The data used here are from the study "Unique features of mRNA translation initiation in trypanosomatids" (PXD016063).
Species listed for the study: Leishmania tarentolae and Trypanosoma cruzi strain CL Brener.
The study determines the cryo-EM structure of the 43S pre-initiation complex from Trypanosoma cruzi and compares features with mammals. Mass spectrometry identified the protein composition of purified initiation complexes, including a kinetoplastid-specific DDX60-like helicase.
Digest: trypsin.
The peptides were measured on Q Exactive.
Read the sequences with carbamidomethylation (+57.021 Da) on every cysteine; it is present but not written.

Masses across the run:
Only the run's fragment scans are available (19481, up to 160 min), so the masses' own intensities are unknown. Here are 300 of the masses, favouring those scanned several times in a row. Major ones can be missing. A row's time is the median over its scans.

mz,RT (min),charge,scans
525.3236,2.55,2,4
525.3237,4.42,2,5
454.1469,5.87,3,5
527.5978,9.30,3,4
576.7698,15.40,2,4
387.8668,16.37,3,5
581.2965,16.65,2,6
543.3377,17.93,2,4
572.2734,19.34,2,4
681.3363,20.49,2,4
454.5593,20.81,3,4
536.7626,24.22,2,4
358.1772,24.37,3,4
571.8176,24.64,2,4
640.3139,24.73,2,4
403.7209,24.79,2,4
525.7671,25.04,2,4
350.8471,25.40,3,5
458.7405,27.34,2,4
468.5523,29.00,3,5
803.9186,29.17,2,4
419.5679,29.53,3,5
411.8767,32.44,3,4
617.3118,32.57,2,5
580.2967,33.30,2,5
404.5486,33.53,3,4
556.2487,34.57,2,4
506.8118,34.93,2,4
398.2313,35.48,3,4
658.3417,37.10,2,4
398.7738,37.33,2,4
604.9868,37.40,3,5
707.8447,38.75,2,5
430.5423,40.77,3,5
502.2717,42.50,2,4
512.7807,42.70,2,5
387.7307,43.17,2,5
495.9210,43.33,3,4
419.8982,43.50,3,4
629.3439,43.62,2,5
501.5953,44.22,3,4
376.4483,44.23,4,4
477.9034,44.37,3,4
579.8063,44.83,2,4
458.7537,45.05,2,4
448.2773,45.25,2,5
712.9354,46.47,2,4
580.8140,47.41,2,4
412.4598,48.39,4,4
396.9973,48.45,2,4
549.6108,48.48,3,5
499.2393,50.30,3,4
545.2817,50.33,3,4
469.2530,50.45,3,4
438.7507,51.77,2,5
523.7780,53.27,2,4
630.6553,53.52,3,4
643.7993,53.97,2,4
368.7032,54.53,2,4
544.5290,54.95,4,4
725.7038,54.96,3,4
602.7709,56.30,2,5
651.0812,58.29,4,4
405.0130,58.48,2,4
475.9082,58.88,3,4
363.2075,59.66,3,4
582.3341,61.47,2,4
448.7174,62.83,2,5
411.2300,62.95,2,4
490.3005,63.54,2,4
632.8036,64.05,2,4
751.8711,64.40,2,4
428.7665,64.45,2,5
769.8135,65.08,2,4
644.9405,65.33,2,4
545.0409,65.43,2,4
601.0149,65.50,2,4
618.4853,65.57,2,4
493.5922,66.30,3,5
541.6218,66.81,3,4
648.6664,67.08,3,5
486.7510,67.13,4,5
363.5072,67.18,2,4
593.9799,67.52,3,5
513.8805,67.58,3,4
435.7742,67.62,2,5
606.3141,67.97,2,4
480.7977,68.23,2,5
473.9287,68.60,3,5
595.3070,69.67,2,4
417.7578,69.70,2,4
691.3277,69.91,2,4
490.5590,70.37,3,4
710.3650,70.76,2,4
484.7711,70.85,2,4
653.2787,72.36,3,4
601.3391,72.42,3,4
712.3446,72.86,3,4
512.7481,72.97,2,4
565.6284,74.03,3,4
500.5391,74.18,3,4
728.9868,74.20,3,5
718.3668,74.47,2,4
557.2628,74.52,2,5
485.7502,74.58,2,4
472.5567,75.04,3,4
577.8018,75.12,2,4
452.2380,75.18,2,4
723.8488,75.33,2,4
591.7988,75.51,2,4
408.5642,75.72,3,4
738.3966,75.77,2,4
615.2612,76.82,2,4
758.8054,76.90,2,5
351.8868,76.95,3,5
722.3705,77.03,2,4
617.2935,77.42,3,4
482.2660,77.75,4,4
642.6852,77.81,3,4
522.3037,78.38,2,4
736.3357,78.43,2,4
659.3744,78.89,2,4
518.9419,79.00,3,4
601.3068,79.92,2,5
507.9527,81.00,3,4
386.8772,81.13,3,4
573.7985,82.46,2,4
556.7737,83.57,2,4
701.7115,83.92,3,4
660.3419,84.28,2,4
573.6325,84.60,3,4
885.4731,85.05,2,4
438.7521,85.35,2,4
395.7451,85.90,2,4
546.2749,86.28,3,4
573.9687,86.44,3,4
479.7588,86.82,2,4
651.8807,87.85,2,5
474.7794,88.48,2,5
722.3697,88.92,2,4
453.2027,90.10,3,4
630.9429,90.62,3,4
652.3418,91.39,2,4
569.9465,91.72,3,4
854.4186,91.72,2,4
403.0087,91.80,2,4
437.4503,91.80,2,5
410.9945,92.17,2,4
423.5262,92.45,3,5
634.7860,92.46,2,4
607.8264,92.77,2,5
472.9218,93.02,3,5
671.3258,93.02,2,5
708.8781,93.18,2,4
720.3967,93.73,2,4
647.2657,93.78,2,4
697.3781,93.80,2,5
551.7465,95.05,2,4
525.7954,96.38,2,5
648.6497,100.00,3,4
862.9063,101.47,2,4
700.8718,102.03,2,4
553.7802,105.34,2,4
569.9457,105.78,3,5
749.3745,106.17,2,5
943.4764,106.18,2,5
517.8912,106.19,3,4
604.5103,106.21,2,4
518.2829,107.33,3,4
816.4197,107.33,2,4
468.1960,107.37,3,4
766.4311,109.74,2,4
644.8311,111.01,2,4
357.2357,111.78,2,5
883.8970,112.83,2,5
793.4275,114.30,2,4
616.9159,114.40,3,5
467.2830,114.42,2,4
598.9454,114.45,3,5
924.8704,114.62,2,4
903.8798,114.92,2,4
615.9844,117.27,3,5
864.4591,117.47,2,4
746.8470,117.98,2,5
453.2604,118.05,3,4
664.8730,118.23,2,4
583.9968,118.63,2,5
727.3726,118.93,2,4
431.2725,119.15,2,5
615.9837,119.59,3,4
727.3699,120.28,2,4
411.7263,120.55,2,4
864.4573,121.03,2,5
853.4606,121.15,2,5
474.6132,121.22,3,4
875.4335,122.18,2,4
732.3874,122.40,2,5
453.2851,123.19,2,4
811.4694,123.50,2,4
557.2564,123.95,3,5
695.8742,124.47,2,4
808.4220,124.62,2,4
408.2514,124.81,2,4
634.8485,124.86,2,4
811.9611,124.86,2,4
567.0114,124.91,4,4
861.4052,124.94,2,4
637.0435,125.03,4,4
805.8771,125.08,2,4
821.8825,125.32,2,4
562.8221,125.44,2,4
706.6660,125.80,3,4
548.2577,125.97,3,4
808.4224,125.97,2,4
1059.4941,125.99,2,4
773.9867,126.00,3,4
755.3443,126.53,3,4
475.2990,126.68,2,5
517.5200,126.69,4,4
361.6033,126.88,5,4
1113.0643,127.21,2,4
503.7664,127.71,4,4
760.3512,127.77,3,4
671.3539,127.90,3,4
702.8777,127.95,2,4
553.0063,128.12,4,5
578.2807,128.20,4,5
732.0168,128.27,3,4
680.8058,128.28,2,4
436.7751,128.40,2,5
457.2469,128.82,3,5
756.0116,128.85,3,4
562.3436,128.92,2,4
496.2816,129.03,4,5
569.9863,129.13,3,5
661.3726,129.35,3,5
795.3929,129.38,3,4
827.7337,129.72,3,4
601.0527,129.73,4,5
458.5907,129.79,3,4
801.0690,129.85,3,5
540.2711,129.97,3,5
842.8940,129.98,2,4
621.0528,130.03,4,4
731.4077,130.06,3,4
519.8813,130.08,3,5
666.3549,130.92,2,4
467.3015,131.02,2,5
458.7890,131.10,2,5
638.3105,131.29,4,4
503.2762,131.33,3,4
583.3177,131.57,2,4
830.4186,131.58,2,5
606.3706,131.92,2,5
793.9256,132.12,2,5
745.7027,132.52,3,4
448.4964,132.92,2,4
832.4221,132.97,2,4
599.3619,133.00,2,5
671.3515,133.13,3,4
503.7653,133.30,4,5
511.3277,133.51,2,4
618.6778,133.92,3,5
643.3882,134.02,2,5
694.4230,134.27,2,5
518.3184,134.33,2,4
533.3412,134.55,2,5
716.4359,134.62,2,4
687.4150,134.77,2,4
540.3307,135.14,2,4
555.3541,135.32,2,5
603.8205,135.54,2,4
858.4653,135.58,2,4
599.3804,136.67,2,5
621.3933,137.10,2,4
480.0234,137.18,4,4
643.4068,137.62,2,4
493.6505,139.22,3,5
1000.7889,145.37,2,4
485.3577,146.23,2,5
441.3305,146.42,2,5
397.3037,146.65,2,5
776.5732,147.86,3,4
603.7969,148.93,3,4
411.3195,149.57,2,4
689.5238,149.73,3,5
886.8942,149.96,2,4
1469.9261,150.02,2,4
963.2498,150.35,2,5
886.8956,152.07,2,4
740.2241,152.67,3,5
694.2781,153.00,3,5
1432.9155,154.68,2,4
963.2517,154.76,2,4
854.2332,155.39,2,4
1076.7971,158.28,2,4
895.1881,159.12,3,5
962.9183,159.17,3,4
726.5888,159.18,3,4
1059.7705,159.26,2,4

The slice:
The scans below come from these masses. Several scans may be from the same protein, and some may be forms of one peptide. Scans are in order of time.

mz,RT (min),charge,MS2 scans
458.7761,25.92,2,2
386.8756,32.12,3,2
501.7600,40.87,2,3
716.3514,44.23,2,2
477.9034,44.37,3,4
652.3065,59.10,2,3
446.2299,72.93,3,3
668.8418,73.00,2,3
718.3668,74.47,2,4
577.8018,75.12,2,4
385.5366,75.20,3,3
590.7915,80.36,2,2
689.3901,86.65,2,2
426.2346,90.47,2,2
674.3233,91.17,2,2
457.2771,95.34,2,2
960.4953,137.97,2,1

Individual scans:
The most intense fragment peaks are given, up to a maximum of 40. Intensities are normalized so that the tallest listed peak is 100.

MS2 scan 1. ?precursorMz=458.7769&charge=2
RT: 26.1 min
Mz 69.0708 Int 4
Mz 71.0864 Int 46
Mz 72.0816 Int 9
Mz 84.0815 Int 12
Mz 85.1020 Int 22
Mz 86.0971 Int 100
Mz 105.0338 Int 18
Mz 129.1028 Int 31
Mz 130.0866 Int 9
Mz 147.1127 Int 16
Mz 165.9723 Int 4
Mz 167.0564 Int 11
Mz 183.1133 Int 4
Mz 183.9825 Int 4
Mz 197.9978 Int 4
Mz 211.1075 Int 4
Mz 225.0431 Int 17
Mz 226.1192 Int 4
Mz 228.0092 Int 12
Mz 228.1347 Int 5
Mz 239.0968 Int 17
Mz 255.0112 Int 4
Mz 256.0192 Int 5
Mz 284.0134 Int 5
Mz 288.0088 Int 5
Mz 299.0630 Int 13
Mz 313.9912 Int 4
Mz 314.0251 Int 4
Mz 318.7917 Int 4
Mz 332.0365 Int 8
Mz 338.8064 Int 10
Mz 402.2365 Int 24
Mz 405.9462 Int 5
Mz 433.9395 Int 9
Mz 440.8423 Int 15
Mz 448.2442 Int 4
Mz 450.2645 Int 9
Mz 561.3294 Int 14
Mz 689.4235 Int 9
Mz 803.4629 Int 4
Possible identities:
#1 INKLDSVK - 99%
Fragment annotation: 72.0816 (imm. V), 84.0815 (imm. K-NH3), 86.0971 (imm. L/I), 129.1028 (y1-H2O), 130.0866 (y1-NH3), 147.1127 (y1), 211.1075 (b2-NH3), 228.1347 (b2), 402.2365 (y7^2), 448.2442 (y4), 450.2645 (prec-NH3^2), 561.3294 (y5), 689.4235 (y6), 803.4629 (y7)

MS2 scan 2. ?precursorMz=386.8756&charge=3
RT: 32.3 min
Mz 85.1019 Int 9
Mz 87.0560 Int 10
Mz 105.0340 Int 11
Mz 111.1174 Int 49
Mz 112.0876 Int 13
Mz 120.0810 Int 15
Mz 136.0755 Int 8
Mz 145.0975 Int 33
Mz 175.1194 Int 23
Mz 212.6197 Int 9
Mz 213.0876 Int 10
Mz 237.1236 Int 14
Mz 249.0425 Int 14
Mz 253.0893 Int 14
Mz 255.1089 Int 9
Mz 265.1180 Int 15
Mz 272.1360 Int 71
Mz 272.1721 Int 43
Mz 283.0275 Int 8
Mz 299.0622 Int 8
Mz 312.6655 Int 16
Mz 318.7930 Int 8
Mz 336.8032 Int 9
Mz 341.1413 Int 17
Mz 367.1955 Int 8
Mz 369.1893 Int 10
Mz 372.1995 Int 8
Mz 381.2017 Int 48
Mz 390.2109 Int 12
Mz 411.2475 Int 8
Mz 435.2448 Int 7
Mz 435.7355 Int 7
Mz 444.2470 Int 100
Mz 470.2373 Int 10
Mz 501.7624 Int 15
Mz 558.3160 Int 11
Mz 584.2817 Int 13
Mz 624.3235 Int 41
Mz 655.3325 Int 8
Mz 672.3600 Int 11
Possible identities:
#1 RDPTNFRPR - 99%
Fragment annotation: 87.0560 (imm. N), 112.0876 (imm. R-NH3), 120.0810 (imm. F), 175.1194 (y1), 213.0876 (internal DP), 255.1089 (b2-NH3), 272.1360 (b2), 272.1721 (y2), 369.1893 (b3), 381.2017 (prec-NH3^3), 411.2475 (y3-NH3), 435.2448 (y7-H2O^2), 435.7355 (y7-NH3^2), 444.2470 (y7^2), 470.2373 (b4), 501.7624 (y8^2), 558.3160 (y4-NH3), 584.2817 (b5), 672.3600 (y5-NH3)

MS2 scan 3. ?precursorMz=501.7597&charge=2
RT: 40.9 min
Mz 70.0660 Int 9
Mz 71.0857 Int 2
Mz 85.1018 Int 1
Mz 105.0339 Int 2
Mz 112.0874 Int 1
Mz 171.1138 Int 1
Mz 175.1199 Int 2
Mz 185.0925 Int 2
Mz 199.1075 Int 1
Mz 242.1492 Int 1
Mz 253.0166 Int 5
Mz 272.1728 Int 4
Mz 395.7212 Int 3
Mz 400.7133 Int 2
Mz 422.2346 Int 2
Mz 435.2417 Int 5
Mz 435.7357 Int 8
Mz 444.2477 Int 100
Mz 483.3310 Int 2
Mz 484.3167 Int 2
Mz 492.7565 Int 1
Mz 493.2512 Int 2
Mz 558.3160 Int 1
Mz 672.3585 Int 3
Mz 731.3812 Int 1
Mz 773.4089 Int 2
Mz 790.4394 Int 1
Against scan 2, the neutral mass is about 156.10 Da lighter. The peaks in common include that scan's y1, y2 and y7^2.
Possible identities:
#1 DPTNFRPR - 99%
Fragment annotation: 70.0660 (imm. P), 112.0874 (imm. R-NH3), 171.1138 (internal PT-CO), 175.1199 (y1), 185.0925 (a2), 199.1075 (internal PT), 272.1728 (y2), 395.7212 (y6^2), 435.2417 (y7-H2O^2), 435.7357 (y7-NH3^2), 444.2477 (y7^2), 492.7565 (prec-H2O^2), 493.2512 (prec-NH3^2), 558.3160 (y4-NH3), 672.3585 (y5-NH3), 773.4089 (y6-NH3), 790.4394 (y6)

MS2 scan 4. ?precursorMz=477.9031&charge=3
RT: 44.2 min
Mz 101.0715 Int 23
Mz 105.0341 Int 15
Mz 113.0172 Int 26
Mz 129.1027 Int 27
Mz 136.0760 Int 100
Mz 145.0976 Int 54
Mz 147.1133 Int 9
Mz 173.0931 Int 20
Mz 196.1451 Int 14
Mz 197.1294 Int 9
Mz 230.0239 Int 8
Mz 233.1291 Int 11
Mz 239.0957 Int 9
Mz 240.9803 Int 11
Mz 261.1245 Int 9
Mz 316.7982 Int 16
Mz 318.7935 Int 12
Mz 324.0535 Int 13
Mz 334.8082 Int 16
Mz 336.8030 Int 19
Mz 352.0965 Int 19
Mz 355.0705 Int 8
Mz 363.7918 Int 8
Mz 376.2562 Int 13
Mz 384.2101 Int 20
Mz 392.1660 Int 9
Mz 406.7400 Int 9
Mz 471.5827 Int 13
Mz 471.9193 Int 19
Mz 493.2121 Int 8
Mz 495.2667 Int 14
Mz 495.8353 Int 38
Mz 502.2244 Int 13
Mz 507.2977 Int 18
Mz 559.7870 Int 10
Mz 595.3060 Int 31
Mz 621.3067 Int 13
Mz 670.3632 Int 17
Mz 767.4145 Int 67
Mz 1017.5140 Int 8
Possible identities:
#1 TAQNSYPYMTKK - 99%
Fragment annotation: 101.0715 (imm. Q), 129.1027 (y1-H2O), 136.0760 (imm. Y), 145.0976 (a2), 147.1133 (y1), 173.0931 (b2), 233.1291 (internal YP-CO), 261.1245 (internal YP), 376.2562 (y3), 384.2101 (y6^2), 392.1660 (internal PYM), 493.2121 (internal PYMT), 502.2244 (b5), 507.2977 (y4), 621.3067 (y10-H2O^2), 670.3632 (y5), 767.4145 (y6), 1017.5140 (y8)

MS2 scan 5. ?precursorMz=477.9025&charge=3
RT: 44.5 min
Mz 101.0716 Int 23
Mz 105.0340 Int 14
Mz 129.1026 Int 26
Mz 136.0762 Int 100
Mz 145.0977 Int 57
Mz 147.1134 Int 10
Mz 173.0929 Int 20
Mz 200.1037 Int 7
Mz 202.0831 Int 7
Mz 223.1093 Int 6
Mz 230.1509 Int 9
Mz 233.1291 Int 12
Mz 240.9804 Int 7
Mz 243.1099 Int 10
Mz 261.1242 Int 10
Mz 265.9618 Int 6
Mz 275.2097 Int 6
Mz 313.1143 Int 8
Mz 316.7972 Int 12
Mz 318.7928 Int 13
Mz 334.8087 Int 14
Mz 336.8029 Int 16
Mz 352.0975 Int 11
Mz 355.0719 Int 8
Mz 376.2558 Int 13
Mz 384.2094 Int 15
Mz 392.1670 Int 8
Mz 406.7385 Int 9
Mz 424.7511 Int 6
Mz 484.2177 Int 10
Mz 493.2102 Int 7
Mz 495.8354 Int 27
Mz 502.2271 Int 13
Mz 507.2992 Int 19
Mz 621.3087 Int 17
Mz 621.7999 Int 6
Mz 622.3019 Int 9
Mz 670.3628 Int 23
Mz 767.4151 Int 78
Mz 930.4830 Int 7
The same precursor as scan 4 and at about the same time. Recurring here: scan 4's b2, b5, y1, y3, y4, y5, y6 and y6^2.
Possible identities:
#1 TAQNSYPYMTKK - 99%
Fragment annotation: 101.0716 (imm. Q), 129.1026 (y1-H2O), 136.0762 (imm. Y), 145.0977 (a2), 147.1134 (y1), 173.0929 (b2), 200.1037 (internal AQ), 202.0831 (internal NS), 230.1509 (internal TK), 233.1291 (internal YP-CO), 243.1099 (internal QN), 261.1242 (internal YP), 275.2097 (y2), 376.2558 (y3), 384.2094 (y6^2), 392.1670 (internal PYM), 484.2177 (b5-H2O), 493.2102 (internal QNSY), 502.2271 (b5), 507.2992 (y4), 621.3087 (y10-H2O^2), 621.7999 (y10-NH3^2), 670.3628 (y5), 767.4151 (y6), 930.4830 (y7)

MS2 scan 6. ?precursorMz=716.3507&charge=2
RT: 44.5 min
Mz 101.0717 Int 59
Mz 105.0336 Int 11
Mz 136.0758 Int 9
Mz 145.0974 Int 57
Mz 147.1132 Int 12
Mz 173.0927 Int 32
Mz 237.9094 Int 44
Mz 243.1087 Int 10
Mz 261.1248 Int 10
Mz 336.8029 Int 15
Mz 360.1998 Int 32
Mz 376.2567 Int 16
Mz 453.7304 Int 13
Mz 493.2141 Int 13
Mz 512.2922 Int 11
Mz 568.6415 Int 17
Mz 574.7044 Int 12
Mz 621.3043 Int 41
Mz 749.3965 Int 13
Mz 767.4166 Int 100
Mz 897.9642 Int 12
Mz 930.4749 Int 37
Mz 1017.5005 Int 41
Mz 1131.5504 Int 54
The same neutral mass as scan 4, at another charge and at about the same time. Shared peaks include that scan's b2, y1, y3, y6 and y8.
Possible identities:
#1 TAQNSYPYMTKK - 99%
Fragment annotation: 101.0717 (imm. Q), 136.0758 (imm. Y), 145.0974 (a2), 147.1132 (y1), 173.0927 (b2), 243.1087 (internal QN), 261.1248 (internal YP), 376.2567 (y3), 493.2141 (internal PYMT), 621.3043 (y10-H2O^2), 749.3965 (y6-H2O), 767.4166 (y6), 930.4749 (y7), 1017.5005 (y8), 1131.5504 (y9)

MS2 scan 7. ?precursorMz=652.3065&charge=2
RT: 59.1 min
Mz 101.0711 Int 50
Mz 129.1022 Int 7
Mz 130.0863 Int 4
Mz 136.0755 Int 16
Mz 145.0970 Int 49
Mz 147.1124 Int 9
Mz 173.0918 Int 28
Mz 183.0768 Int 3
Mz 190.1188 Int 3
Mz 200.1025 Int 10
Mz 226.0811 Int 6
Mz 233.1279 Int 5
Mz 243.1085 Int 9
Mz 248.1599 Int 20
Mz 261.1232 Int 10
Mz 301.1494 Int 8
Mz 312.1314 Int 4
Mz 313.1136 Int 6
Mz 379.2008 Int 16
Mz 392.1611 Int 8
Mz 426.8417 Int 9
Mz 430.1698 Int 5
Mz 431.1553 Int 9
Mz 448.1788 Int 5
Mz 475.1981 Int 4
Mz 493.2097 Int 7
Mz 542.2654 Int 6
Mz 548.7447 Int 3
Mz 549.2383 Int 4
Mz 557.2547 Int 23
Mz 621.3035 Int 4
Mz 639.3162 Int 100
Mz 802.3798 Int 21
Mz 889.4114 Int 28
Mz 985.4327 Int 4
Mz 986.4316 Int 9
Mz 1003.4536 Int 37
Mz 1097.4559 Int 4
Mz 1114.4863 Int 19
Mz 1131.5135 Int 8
Compared with scan 5, this peptide measures about 128.09 Da lighter. The peaks in common include that scan's b2 and y1. Shifted by that mass: that scan's y5 to 542.2654 (y4 here), y6 to 639.3162 (y5 here), y7 to 802.3798 (y6 here).
Possible identities:
#1 TAQNSYPYMTK - 99%
Fragment annotation: 101.0711 (imm. Q), 129.1022 (y1-H2O), 130.0863 (y1-NH3), 136.0755 (imm. Y), 145.0970 (a2), 147.1124 (y1), 173.0918 (b2), 200.1025 (internal AQ), 233.1279 (internal YP-CO), 243.1085 (internal QN), 248.1599 (y2), 261.1232 (internal YP), 301.1494 (b3), 379.2008 (y3), 392.1611 (internal PYM), 493.2097 (internal PYMT), 542.2654 (y4), 557.2547 (y9-H2O^2), 621.3035 (y5-H2O), 639.3162 (y5), 802.3798 (y6), 889.4114 (y7), 986.4316 (y8-NH3), 1003.4536 (y8), 1114.4863 (y9-NH3), 1131.5135 (y9)

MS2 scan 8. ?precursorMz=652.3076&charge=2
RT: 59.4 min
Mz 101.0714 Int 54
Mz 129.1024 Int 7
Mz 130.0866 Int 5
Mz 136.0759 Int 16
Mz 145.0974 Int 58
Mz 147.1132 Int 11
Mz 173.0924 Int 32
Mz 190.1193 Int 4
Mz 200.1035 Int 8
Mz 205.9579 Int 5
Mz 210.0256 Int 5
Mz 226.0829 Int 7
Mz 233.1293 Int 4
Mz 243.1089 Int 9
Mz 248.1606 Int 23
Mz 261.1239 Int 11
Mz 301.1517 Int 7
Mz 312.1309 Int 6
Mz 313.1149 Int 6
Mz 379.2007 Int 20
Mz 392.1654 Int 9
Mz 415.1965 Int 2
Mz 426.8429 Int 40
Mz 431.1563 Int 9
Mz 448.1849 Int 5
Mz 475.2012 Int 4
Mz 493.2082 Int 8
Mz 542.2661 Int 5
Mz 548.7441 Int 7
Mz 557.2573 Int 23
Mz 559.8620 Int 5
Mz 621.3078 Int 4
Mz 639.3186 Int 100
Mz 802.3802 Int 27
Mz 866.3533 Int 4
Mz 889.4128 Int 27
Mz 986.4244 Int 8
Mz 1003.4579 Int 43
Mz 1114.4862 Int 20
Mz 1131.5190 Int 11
The same precursor as scan 7 and at about the same time. The peaks in common include scan 7's y2, y3, y4, y5, y6, y7, y8 and y9.
Possible identities:
#1 TAQNSYPYMTK - 90%
Fragment annotation: 101.0714 (imm. Q), 129.1024 (y1-H2O), 130.0866 (y1-NH3), 136.0759 (imm. Y), 145.0974 (a2), 147.1132 (y1), 173.0924 (b2), 200.1035 (internal AQ), 233.1293 (internal YP-CO), 243.1089 (internal QN), 248.1606 (y2), 261.1239 (internal YP), 301.1517 (b3), 379.2007 (y3), 392.1654 (internal PYM), 415.1965 (b4), 493.2082 (internal QNSY), 542.2661 (y4), 557.2573 (y9-H2O^2), 621.3078 (y5-H2O), 639.3186 (y5), 802.3802 (y6), 889.4128 (y7), 986.4244 (y8-NH3), 1003.4579 (y8), 1114.4862 (y9-NH3), 1131.5190 (y9)

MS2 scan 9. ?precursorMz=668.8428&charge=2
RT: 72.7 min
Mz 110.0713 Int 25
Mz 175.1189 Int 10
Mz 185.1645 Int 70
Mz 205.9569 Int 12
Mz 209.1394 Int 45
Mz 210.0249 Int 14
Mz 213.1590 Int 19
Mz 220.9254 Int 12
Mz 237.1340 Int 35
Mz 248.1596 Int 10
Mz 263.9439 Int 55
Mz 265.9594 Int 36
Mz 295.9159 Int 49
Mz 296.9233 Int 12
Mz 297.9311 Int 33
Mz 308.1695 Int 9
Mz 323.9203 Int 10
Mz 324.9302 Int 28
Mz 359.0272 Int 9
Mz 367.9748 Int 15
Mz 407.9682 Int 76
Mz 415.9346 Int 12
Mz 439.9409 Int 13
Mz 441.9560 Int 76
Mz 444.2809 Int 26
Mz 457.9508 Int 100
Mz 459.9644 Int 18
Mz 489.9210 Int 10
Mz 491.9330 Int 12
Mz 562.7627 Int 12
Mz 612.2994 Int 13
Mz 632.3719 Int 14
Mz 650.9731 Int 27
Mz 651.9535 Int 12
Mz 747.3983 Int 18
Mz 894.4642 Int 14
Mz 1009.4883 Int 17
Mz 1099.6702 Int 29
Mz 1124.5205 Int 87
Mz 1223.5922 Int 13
Possible identities:
#1 IVDDFDEVTKR - 99%
Fragment annotation: 175.1189 (y1), 185.1645 (a2), 213.1590 (b2), 562.7627 (y9^2), 612.2994 (y10^2), 632.3719 (y5), 747.3983 (y6), 894.4642 (y7), 1009.4883 (y8), 1124.5205 (y9), 1223.5922 (y10)

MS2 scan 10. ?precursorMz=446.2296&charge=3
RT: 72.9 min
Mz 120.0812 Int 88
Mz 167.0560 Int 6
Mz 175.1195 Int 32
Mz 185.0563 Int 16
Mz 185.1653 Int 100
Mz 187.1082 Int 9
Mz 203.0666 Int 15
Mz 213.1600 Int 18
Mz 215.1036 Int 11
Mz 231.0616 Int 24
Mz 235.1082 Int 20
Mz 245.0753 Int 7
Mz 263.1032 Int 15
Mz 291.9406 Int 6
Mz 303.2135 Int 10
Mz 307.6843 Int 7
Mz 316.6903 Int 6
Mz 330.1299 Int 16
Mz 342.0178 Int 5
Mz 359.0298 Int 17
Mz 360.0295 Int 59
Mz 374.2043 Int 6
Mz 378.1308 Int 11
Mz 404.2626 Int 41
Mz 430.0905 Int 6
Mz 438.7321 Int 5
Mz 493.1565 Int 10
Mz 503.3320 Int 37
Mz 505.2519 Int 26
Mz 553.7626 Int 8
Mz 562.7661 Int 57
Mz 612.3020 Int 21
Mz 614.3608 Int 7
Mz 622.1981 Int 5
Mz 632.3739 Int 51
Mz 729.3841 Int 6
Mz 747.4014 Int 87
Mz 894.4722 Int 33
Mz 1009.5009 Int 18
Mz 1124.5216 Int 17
The same neutral mass as scan 9, in a different charge state and at about the same time. Shared peaks include scan 9's y1, y5, y6, y7, y8, y9, y9^2 and y10^2.
Possible identities:
#1 IVDDFDEVTKR - 99%
Fragment annotation: 120.0812 (imm. F), 175.1195 (y1), 185.1653 (a2), 187.1082 (internal VD-CO), 203.0666 (internal DD-CO), 213.1600 (b2), 215.1036 (internal VD), 231.0616 (internal DD), 235.1082 (internal DF-CO), 245.0753 (internal DE), 263.1032 (internal DF), 303.2135 (y2), 307.6843 (y5-H2O^2), 316.6903 (y5^2), 330.1299 (internal VDD), 374.2043 (y6^2), 378.1308 (internal DDF), 404.2626 (y3), 438.7321 (y7-H2O^2), 493.1565 (internal DDFD), 503.3320 (y4), 505.2519 (y8^2), 553.7626 (y9-H2O^2), 562.7661 (y9^2), 612.3020 (y10^2), 614.3608 (y5-H2O), 632.3739 (y5), 729.3841 (y6-H2O), 747.4014 (y6), 894.4722 (y7), 1009.5009 (y8), 1124.5216 (y9)

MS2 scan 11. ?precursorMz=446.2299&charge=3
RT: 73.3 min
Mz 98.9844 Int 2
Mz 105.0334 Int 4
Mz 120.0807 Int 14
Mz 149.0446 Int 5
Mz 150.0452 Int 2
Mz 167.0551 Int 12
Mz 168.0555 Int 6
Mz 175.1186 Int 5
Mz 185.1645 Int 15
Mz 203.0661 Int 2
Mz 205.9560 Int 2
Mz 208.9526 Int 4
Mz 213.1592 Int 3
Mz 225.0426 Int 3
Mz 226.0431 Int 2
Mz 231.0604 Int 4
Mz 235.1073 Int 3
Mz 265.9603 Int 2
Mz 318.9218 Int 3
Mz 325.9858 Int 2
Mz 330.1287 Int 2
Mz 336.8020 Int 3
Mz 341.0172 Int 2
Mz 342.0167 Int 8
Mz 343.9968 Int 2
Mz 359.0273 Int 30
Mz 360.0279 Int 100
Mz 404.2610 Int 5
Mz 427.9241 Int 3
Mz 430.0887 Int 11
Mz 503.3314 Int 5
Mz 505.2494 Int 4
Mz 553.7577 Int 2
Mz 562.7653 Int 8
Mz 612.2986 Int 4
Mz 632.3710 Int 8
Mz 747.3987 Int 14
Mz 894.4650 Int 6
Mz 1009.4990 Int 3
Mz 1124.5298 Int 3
Same precursor as scan 10 and at about the same time. Shared peaks include that scan's y5, y6, y7, y8, y8^2, y9, y9^2 and y10^2.
Possible identities:
#1 IVDDFDEVTKR - 99%
Fragment annotation: 120.0807 (imm. F), 175.1186 (y1), 185.1645 (a2), 213.1592 (b2), 330.1287 (internal VDD), 404.2610 (y3), 503.3314 (y4), 505.2494 (y8^2), 553.7577 (y9-H2O^2), 562.7653 (y9^2), 612.2986 (y10^2), 632.3710 (y5), 747.3987 (y6), 894.4650 (y7), 1009.4990 (y8), 1124.5298 (y9)

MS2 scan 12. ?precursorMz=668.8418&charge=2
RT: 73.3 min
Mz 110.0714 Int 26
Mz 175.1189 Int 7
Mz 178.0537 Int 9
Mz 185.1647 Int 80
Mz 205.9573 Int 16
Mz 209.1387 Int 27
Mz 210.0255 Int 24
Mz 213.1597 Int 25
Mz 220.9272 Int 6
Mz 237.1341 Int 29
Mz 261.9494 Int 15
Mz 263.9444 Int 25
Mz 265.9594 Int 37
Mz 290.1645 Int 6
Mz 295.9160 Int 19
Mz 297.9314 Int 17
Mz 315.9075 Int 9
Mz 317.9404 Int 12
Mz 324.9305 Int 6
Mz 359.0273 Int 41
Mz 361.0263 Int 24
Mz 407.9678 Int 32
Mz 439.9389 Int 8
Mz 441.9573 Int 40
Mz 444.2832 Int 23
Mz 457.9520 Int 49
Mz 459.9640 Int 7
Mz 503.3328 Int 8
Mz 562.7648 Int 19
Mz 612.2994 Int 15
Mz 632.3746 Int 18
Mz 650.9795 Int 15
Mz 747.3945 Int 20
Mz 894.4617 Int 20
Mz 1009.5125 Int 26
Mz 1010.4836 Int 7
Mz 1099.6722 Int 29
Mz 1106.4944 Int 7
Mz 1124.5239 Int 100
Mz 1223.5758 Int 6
The same neutral mass as scan 11, in a different charge state and at about the same time. Shared peaks include scan 11's y4, y5, y6, y7, y8, y9, y9^2 and y10^2.
Possible identities:
#1 IVDDFDEVTKR - 99%
Fragment annotation: 175.1189 (y1), 185.1647 (a2), 213.1597 (b2), 503.3328 (y4), 562.7648 (y9^2), 612.2994 (y10^2), 632.3746 (y5), 747.3945 (y6), 894.4617 (y7), 1009.5125 (y8), 1106.4944 (y9-H2O), 1124.5239 (y9), 1223.5758 (y10)

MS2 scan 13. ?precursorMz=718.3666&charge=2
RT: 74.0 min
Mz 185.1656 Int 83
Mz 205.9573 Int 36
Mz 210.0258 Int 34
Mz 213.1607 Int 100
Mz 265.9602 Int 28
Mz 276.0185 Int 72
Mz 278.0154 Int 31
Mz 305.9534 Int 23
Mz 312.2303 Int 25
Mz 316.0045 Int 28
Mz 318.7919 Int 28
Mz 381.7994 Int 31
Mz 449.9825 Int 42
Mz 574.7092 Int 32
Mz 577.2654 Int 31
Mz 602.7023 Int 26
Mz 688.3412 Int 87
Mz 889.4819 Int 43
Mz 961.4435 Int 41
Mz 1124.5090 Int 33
Possible identities:
#1 VIVYDGTPAVNCK - 90%
Fragment annotation: 185.1656 (a2), 213.1607 (b2), 312.2303 (b3), 688.3412 (y6), 961.4435 (y9), 1124.5090 (y10)

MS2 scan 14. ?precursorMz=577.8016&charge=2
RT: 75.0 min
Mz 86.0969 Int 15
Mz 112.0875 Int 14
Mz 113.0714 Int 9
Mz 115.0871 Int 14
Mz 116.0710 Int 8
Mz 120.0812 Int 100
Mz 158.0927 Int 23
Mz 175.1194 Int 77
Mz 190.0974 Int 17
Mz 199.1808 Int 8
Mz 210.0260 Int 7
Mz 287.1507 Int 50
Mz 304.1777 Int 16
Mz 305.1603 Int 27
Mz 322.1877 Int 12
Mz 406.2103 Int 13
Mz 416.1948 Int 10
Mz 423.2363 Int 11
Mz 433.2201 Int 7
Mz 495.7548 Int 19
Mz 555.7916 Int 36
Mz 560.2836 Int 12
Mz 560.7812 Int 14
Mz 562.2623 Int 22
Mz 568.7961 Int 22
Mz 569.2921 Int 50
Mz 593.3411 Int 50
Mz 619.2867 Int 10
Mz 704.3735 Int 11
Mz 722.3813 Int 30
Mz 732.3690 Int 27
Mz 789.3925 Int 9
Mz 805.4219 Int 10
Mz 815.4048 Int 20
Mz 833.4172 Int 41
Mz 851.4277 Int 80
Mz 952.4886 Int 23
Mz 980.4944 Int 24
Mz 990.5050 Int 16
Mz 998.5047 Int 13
Possible identities:
#1 FREEGLTFR - 99%
Fragment annotation: 86.0969 (imm. L/I), 112.0875 (imm. R-NH3), 120.0812 (imm. F), 158.0927 (y1-NH3), 175.1194 (y1), 287.1507 (b2-NH3), 304.1777 (b2), 305.1603 (y2-NH3), 322.1877 (y2), 406.2103 (y3-NH3), 416.1948 (b3-NH3), 423.2363 (y3), 433.2201 (b3), 495.7548 (y8-NH3^2), 562.2623 (b4), 568.7961 (prec-H2O^2), 569.2921 (prec-NH3^2), 593.3411 (y5), 619.2867 (b5), 704.3735 (y6-H2O), 722.3813 (y6), 732.3690 (b6), 805.4219 (a7), 815.4048 (b7-H2O), 833.4172 (b7), 851.4277 (y7), 952.4886 (a8), 980.4944 (b8), 990.5050 (y8-NH3)

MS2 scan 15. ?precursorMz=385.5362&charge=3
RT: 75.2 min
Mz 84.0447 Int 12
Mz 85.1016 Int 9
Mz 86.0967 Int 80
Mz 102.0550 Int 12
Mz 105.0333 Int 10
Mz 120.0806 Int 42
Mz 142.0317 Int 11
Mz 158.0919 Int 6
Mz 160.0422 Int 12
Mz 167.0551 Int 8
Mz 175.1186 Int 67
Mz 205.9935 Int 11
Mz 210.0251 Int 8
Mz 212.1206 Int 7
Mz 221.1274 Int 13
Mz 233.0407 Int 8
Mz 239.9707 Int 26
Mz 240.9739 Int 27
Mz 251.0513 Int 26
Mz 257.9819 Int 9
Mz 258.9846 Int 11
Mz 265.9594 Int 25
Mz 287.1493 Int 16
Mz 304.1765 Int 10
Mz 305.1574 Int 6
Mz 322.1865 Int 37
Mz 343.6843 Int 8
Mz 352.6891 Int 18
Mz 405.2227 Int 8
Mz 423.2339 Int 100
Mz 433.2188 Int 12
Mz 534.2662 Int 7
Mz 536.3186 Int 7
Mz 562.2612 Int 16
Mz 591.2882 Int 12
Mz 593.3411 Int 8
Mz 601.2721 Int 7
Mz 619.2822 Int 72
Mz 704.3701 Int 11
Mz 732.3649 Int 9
The same neutral mass as scan 14, in a different charge state and at about the same time. Shared peaks include scan 14's b3, b4, b5, b6, y1, y2, y3 and y5.
Possible identities:
#1 FREEGLTFR - 99%
Fragment annotation: 84.0447 (imm. E-H2O), 86.0967 (imm. L/I), 102.0550 (imm. E), 120.0806 (imm. F), 158.0919 (y1-NH3), 175.1186 (y1), 212.1206 (y3^2), 287.1493 (b2-NH3), 304.1765 (b2), 305.1574 (y2-NH3), 322.1865 (y2), 352.6891 (y6-H2O^2), 405.2227 (a3), 423.2339 (y3), 433.2188 (b3), 534.2662 (a4), 536.3186 (y4), 562.2612 (b4), 591.2882 (a5), 593.3411 (y5), 601.2721 (b5-H2O), 619.2822 (b5), 704.3701 (y6-H2O), 732.3649 (b6)

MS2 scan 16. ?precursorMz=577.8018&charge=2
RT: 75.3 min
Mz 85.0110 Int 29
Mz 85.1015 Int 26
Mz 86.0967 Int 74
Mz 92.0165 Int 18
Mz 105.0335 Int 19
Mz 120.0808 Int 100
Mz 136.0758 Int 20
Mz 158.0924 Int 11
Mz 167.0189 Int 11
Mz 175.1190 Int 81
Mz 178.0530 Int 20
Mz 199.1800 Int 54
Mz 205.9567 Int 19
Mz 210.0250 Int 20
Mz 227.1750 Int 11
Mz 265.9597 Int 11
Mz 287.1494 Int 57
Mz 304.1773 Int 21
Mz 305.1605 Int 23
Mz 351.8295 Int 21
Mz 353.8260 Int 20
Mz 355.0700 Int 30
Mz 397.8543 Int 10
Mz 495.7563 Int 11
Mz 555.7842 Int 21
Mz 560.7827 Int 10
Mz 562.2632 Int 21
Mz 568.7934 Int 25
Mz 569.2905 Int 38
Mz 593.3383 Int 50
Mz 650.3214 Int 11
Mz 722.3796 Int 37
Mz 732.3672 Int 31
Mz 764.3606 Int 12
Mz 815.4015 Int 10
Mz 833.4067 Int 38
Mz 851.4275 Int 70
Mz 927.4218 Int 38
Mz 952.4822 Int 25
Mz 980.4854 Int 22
The same precursor as scan 14 and at about the same time. Shared peaks include that scan's b4, b6, b7, b8, y1, y5, y6 and y7.
Possible identities:
#1 FREEGLTFR - 99%
Fragment annotation: 86.0967 (imm. L/I), 120.0808 (imm. F), 158.0924 (y1-NH3), 175.1190 (y1), 287.1494 (b2-NH3), 304.1773 (b2), 305.1605 (y2-NH3), 495.7563 (y8-NH3^2), 562.2632 (b4), 568.7934 (prec-H2O^2), 569.2905 (prec-NH3^2), 593.3383 (y5), 722.3796 (y6), 732.3672 (b6), 815.4015 (b7-H2O), 833.4067 (b7), 851.4275 (y7), 952.4822 (a8), 980.4854 (b8)

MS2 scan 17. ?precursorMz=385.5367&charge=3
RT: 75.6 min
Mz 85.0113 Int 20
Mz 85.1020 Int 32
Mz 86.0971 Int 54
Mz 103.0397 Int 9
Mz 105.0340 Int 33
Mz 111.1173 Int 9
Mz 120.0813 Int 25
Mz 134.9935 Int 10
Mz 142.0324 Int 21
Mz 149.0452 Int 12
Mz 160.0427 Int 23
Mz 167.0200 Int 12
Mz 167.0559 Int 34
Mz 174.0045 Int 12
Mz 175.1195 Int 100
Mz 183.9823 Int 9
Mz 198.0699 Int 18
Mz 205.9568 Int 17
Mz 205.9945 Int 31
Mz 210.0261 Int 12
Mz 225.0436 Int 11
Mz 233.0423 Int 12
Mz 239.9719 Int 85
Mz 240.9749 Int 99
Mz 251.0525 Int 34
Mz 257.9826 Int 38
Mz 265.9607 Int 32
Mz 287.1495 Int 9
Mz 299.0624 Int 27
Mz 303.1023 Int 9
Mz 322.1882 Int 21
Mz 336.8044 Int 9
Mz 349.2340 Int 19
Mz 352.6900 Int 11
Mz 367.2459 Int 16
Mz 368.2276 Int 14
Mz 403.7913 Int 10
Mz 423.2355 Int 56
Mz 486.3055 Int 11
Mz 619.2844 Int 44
The same neutral mass as scan 14, at another charge. The peaks in common include that scan's b5, y1, y2 and y3.
Possible identities:
#1 FREEGLTFR - 99%
Fragment annotation: 86.0971 (imm. L/I), 120.0813 (imm. F), 175.1195 (y1), 287.1495 (b2-NH3), 322.1882 (y2), 352.6900 (y6-H2O^2), 423.2355 (y3), 619.2844 (b5)

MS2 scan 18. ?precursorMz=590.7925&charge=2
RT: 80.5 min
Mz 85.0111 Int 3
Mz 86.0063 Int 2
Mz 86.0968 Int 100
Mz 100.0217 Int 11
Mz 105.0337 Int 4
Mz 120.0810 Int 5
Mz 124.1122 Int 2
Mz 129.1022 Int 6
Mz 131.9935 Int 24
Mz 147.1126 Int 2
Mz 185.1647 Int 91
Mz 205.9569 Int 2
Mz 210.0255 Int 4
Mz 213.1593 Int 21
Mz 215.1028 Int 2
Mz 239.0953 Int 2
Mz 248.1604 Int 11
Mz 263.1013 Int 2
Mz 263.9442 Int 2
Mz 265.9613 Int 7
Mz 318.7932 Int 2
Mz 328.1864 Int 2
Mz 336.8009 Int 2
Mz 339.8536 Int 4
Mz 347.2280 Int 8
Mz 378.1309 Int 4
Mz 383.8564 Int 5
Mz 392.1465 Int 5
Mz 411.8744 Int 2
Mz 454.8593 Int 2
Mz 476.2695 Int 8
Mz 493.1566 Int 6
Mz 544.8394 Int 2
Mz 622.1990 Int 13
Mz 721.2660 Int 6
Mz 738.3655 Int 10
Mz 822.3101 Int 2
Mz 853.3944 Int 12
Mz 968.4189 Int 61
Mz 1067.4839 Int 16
Compared with scan 10, the neutral mass is about 156.10 Da lighter. The peaks in common include scan 10's b2. Shifted by that mass: scan 10's y2 to 147.1126 (y1 here), y3 to 248.1604 (y2 here), y4 to 347.2280 (y3 here), y5 to 476.2695 (y4 here), y7 to 738.3655 (y6 here).
Possible identities:
#1 IVDDFDEVTK - 99%
Fragment annotation: 86.0968 (imm. L/I), 120.0810 (imm. F), 129.1022 (y1-H2O), 147.1126 (y1), 185.1647 (a2), 213.1593 (b2), 215.1028 (internal VD), 248.1604 (y2), 263.1013 (internal DF), 328.1864 (b3), 347.2280 (y3), 378.1309 (internal DDF), 392.1465 (internal FDE), 476.2695 (y4), 493.1566 (internal DDFD), 738.3655 (y6), 853.3944 (y7), 968.4189 (y8), 1067.4839 (y9)

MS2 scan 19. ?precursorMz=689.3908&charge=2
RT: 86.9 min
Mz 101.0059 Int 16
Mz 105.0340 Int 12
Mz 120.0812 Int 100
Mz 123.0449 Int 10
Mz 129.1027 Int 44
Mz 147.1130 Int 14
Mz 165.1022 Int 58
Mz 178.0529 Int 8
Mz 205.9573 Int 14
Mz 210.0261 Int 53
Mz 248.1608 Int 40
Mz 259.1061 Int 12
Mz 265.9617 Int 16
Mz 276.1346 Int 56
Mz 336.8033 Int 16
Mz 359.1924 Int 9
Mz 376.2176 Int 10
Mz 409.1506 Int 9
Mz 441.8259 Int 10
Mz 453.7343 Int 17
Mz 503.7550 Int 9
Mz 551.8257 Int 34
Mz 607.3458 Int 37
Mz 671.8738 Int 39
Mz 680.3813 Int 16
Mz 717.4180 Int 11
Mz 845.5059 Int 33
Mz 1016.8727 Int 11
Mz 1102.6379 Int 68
Possible identities:
#1 FQGTVKDLLQTK - 99%
Fragment annotation: 120.0812 (imm. F), 129.1027 (y1-H2O), 147.1130 (y1), 248.1608 (y2), 259.1061 (b2-NH3), 276.1346 (b2), 359.1924 (y3-NH3), 376.2176 (y3), 551.8257 (y10^2), 607.3458 (y11-NH3^2), 680.3813 (prec-H2O^2), 717.4180 (y6), 845.5059 (y7), 1102.6379 (y10)

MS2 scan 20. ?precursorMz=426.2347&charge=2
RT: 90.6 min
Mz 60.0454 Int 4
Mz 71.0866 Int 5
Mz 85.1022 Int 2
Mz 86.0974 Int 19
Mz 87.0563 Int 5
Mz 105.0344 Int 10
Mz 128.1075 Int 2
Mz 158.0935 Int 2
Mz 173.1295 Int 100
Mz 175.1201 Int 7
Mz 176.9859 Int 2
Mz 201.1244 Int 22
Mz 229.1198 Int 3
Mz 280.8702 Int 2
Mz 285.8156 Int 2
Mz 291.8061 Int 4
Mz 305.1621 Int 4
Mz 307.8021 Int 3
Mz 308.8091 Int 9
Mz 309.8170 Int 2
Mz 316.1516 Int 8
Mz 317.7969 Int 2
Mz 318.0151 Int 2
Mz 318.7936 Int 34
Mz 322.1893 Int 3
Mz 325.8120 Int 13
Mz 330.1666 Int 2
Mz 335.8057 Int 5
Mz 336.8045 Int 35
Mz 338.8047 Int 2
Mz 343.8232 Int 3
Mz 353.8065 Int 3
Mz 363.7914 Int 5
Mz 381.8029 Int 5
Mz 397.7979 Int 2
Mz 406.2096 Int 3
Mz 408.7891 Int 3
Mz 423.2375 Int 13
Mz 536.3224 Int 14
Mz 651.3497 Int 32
Possible identities:
#1 SLDITFR - 99%
Fragment annotation: 60.0454 (a1), 86.0974 (imm. L/I), 158.0935 (y1-NH3), 173.1295 (a2), 175.1201 (y1), 201.1244 (b2), 229.1198 (internal LD), 305.1621 (y2-NH3), 316.1516 (b3), 322.1893 (y2), 330.1666 (internal DIT), 406.2096 (y3-NH3), 423.2375 (y3), 536.3224 (y4), 651.3497 (y5)

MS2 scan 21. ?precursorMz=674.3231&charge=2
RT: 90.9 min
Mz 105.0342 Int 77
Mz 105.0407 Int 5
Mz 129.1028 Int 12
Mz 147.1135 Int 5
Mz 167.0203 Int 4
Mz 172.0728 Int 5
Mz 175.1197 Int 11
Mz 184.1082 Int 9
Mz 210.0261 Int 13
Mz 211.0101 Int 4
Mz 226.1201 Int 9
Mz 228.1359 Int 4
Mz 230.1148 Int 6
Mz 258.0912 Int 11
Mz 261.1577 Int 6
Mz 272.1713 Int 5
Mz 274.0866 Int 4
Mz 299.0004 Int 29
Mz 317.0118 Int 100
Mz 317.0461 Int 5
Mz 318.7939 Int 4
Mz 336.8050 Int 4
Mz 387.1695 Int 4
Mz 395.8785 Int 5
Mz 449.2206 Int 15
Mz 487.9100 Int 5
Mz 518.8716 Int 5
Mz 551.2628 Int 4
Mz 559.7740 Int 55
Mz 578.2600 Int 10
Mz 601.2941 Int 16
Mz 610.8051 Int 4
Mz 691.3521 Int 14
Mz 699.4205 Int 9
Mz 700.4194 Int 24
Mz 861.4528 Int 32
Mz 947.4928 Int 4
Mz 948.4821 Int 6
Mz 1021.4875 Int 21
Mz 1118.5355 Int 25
Possible identities:
#1 AGTPCGLLEGMNK - 99%
Fragment annotation: 129.1028 (y1-H2O), 147.1135 (y1), 230.1148 (b3), 261.1577 (y2), 449.2206 (y4), 551.2628 (y10-NH3^2), 559.7740 (y10^2), 578.2600 (y5), 601.2941 (y11-H2O^2), 691.3521 (y6), 861.4528 (y8), 1021.4875 (y9), 1118.5355 (y10)

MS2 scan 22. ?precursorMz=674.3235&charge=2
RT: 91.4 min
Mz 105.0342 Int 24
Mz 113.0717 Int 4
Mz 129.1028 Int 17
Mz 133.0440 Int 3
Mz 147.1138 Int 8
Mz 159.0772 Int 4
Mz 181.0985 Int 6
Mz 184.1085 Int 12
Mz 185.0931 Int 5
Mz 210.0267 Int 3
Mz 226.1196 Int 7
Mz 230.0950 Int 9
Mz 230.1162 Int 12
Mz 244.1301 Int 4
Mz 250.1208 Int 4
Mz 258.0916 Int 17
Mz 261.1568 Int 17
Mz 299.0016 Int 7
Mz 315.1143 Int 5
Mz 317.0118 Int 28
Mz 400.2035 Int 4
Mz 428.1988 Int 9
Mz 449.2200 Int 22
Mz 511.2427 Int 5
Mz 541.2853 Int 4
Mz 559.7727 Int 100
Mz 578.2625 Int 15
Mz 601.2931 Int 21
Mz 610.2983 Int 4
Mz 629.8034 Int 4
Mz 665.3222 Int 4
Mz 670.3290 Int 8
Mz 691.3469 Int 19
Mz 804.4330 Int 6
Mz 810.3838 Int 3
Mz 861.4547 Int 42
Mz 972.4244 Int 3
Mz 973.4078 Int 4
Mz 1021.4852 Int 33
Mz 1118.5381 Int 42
Same precursor as scan 21 and at about the same time. Recurring here: scan 21's y2, y4, y5, y6, y8, y9, y10 and y10^2.
Possible identities:
#1 AGTPCGLLEGMNK - 99%
Fragment annotation: 129.1028 (y1-H2O), 133.0440 (imm. C(cam)), 147.1138 (y1), 159.0772 (internal GT), 230.0950 (internal PC-CO), 230.1162 (b3), 244.1301 (y2-NH3), 258.0916 (internal PC), 261.1568 (y2), 315.1143 (internal PCG), 428.1988 (internal PCGL), 449.2200 (y4), 511.2427 (y9^2), 541.2853 (internal PCGLL), 559.7727 (y10^2), 578.2625 (y5), 601.2931 (y11-H2O^2), 610.2983 (y11^2), 629.8034 (y12-H2O^2), 665.3222 (prec-H2O^2), 670.3290 (internal PCGLLE), 691.3469 (y6), 804.4330 (y7), 861.4547 (y8), 1021.4852 (y9), 1118.5381 (y10)

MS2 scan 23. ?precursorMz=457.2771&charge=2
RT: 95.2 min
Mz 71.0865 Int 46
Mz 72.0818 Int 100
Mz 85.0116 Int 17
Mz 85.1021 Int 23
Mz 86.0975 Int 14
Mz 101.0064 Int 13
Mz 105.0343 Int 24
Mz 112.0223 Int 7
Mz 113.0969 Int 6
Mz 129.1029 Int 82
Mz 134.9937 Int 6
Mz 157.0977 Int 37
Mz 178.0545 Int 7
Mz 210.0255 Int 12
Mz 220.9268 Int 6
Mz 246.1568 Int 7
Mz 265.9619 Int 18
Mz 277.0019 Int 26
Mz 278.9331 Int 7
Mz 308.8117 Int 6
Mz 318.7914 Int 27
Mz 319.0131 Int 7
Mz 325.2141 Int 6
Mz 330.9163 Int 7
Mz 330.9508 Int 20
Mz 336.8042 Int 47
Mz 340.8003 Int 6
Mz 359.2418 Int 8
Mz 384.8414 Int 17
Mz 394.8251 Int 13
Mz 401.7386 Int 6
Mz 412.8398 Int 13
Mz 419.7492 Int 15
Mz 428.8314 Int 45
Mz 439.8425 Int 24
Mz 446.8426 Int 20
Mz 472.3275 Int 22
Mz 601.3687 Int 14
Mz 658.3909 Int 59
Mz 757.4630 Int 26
Possible identities:
#1 GVVGELLAR - 99%
Fragment annotation: 72.0818 (imm. V), 86.0975 (imm. L/I), 129.1029 (a2), 157.0977 (b2), 246.1568 (y2), 359.2418 (y3), 472.3275 (y4), 601.3687 (y5), 658.3909 (y6), 757.4630 (y7)

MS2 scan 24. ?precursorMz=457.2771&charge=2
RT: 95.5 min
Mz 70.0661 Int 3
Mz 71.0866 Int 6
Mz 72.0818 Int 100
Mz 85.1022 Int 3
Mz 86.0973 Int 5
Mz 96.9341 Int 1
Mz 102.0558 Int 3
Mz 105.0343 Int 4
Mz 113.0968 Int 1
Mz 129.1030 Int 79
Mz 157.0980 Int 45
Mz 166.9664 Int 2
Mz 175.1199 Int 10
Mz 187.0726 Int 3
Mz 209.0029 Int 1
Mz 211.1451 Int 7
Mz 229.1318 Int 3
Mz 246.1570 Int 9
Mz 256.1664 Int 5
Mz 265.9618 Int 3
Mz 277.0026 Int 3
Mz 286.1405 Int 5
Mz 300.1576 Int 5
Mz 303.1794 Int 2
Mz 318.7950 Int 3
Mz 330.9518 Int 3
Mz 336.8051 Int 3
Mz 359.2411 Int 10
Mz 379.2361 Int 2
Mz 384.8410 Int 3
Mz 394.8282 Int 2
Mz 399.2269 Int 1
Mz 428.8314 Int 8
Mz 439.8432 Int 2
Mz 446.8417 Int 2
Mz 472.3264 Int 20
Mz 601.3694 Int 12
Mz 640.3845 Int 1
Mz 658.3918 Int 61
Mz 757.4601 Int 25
The same precursor as scan 23 and at about the same time. The peaks in common include that scan's b2, y2, y3, y4, y5, y6 and y7.
Possible identities:
#1 GVVGELLAR - 99%
Fragment annotation: 72.0818 (imm. V), 86.0973 (imm. L/I), 102.0558 (imm. E), 129.1030 (a2), 157.0980 (b2), 175.1199 (y1), 187.0726 (internal GE), 229.1318 (y2-NH3), 246.1570 (y2), 256.1664 (b3), 286.1405 (internal VGE), 300.1576 (internal GEL), 359.2411 (y3), 379.2361 (y7^2), 399.2269 (internal VGEL), 472.3264 (y4), 601.3694 (y5), 640.3845 (y6-H2O), 658.3918 (y6), 757.4601 (y7)

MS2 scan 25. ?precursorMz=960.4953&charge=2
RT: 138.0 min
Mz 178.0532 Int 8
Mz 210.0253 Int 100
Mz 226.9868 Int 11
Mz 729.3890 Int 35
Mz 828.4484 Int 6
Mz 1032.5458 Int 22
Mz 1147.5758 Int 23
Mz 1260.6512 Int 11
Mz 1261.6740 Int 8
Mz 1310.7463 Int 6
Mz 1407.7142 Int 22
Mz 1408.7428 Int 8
Possible identities:
#1 EGINVFLDGFVPTENLR - 90%
Fragment annotation: 729.3890 (y6), 828.4484 (y7), 1032.5458 (y9), 1147.5758 (y10), 1260.6512 (y11), 1407.7142 (y12)

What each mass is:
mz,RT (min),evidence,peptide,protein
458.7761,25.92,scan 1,INKLDSVK,"Ribonuclease L inhibitor, putative (Q4DLI2)"
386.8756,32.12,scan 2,RDPTNFRPR,"Ribonuclease L inhibitor, putative (Q4DLI2)"
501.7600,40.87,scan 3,DPTNFRPR,"Ribonuclease L inhibitor, putative (Q4DLI2)"
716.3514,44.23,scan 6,TAQNSYPYMTKK,"Ribonuclease L inhibitor, putative (Q4DLI2)"
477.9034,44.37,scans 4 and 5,TAQNSYPYMTKK,"Ribonuclease L inhibitor, putative (Q4DLI2)"
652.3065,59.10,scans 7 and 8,TAQNSYPYMTK,"Ribonuclease L inhibitor, putative (Q4DLI2)"
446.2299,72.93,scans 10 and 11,IVDDFDEVTKR,"Ribonuclease L inhibitor, putative (Q4DLI2)"
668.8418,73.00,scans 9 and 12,IVDDFDEVTKR,"Ribonuclease L inhibitor, putative (Q4DLI2)"
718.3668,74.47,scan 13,VIVYDGTPAVNCK,"Ribonuclease L inhibitor, putative (Q4DLI2)"
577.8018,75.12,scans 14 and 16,FREEGLTFR,"Ribonuclease L inhibitor, putative (Q4DLI2)"
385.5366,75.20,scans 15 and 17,FREEGLTFR,"Ribonuclease L inhibitor, putative (Q4DLI2)"
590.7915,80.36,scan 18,IVDDFDEVTK,"Ribonuclease L inhibitor, putative (Q4DLI2)"
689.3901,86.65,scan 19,FQGTVKDLLQTK,"Ribonuclease L inhibitor, putative (Q4DLI2)"
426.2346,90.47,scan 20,SLDITFR,"Ribonuclease L inhibitor, putative (Q4DLI2)"
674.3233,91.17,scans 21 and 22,AGTPCGLLEGMNK,"Ribonuclease L inhibitor, putative (Q4DLI2)"
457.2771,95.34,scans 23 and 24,GVVGELLAR,"Ribonuclease L inhibitor, putative (Q4DLI2)"
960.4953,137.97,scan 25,EGINVFLDGFVPTENLR,"Ribonuclease L inhibitor, putative (Q4DLI2)"

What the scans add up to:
- Scans 1, 2, 3, 4, 5, 6, 7, 8, 9, 10, 11, 12, 13, 14, 15, 16, 17, 18, 19, 20, 21, 22, 23, 24 and 25: 14 peptides of Ribonuclease L inhibitor, putative (Tc00.1047053508637.150, Q4DLI2, Trypanosoma cruzi). These scans cover residues 191-199, 316-364, 428-439, 540-565 and 569-592 of its 647 residues.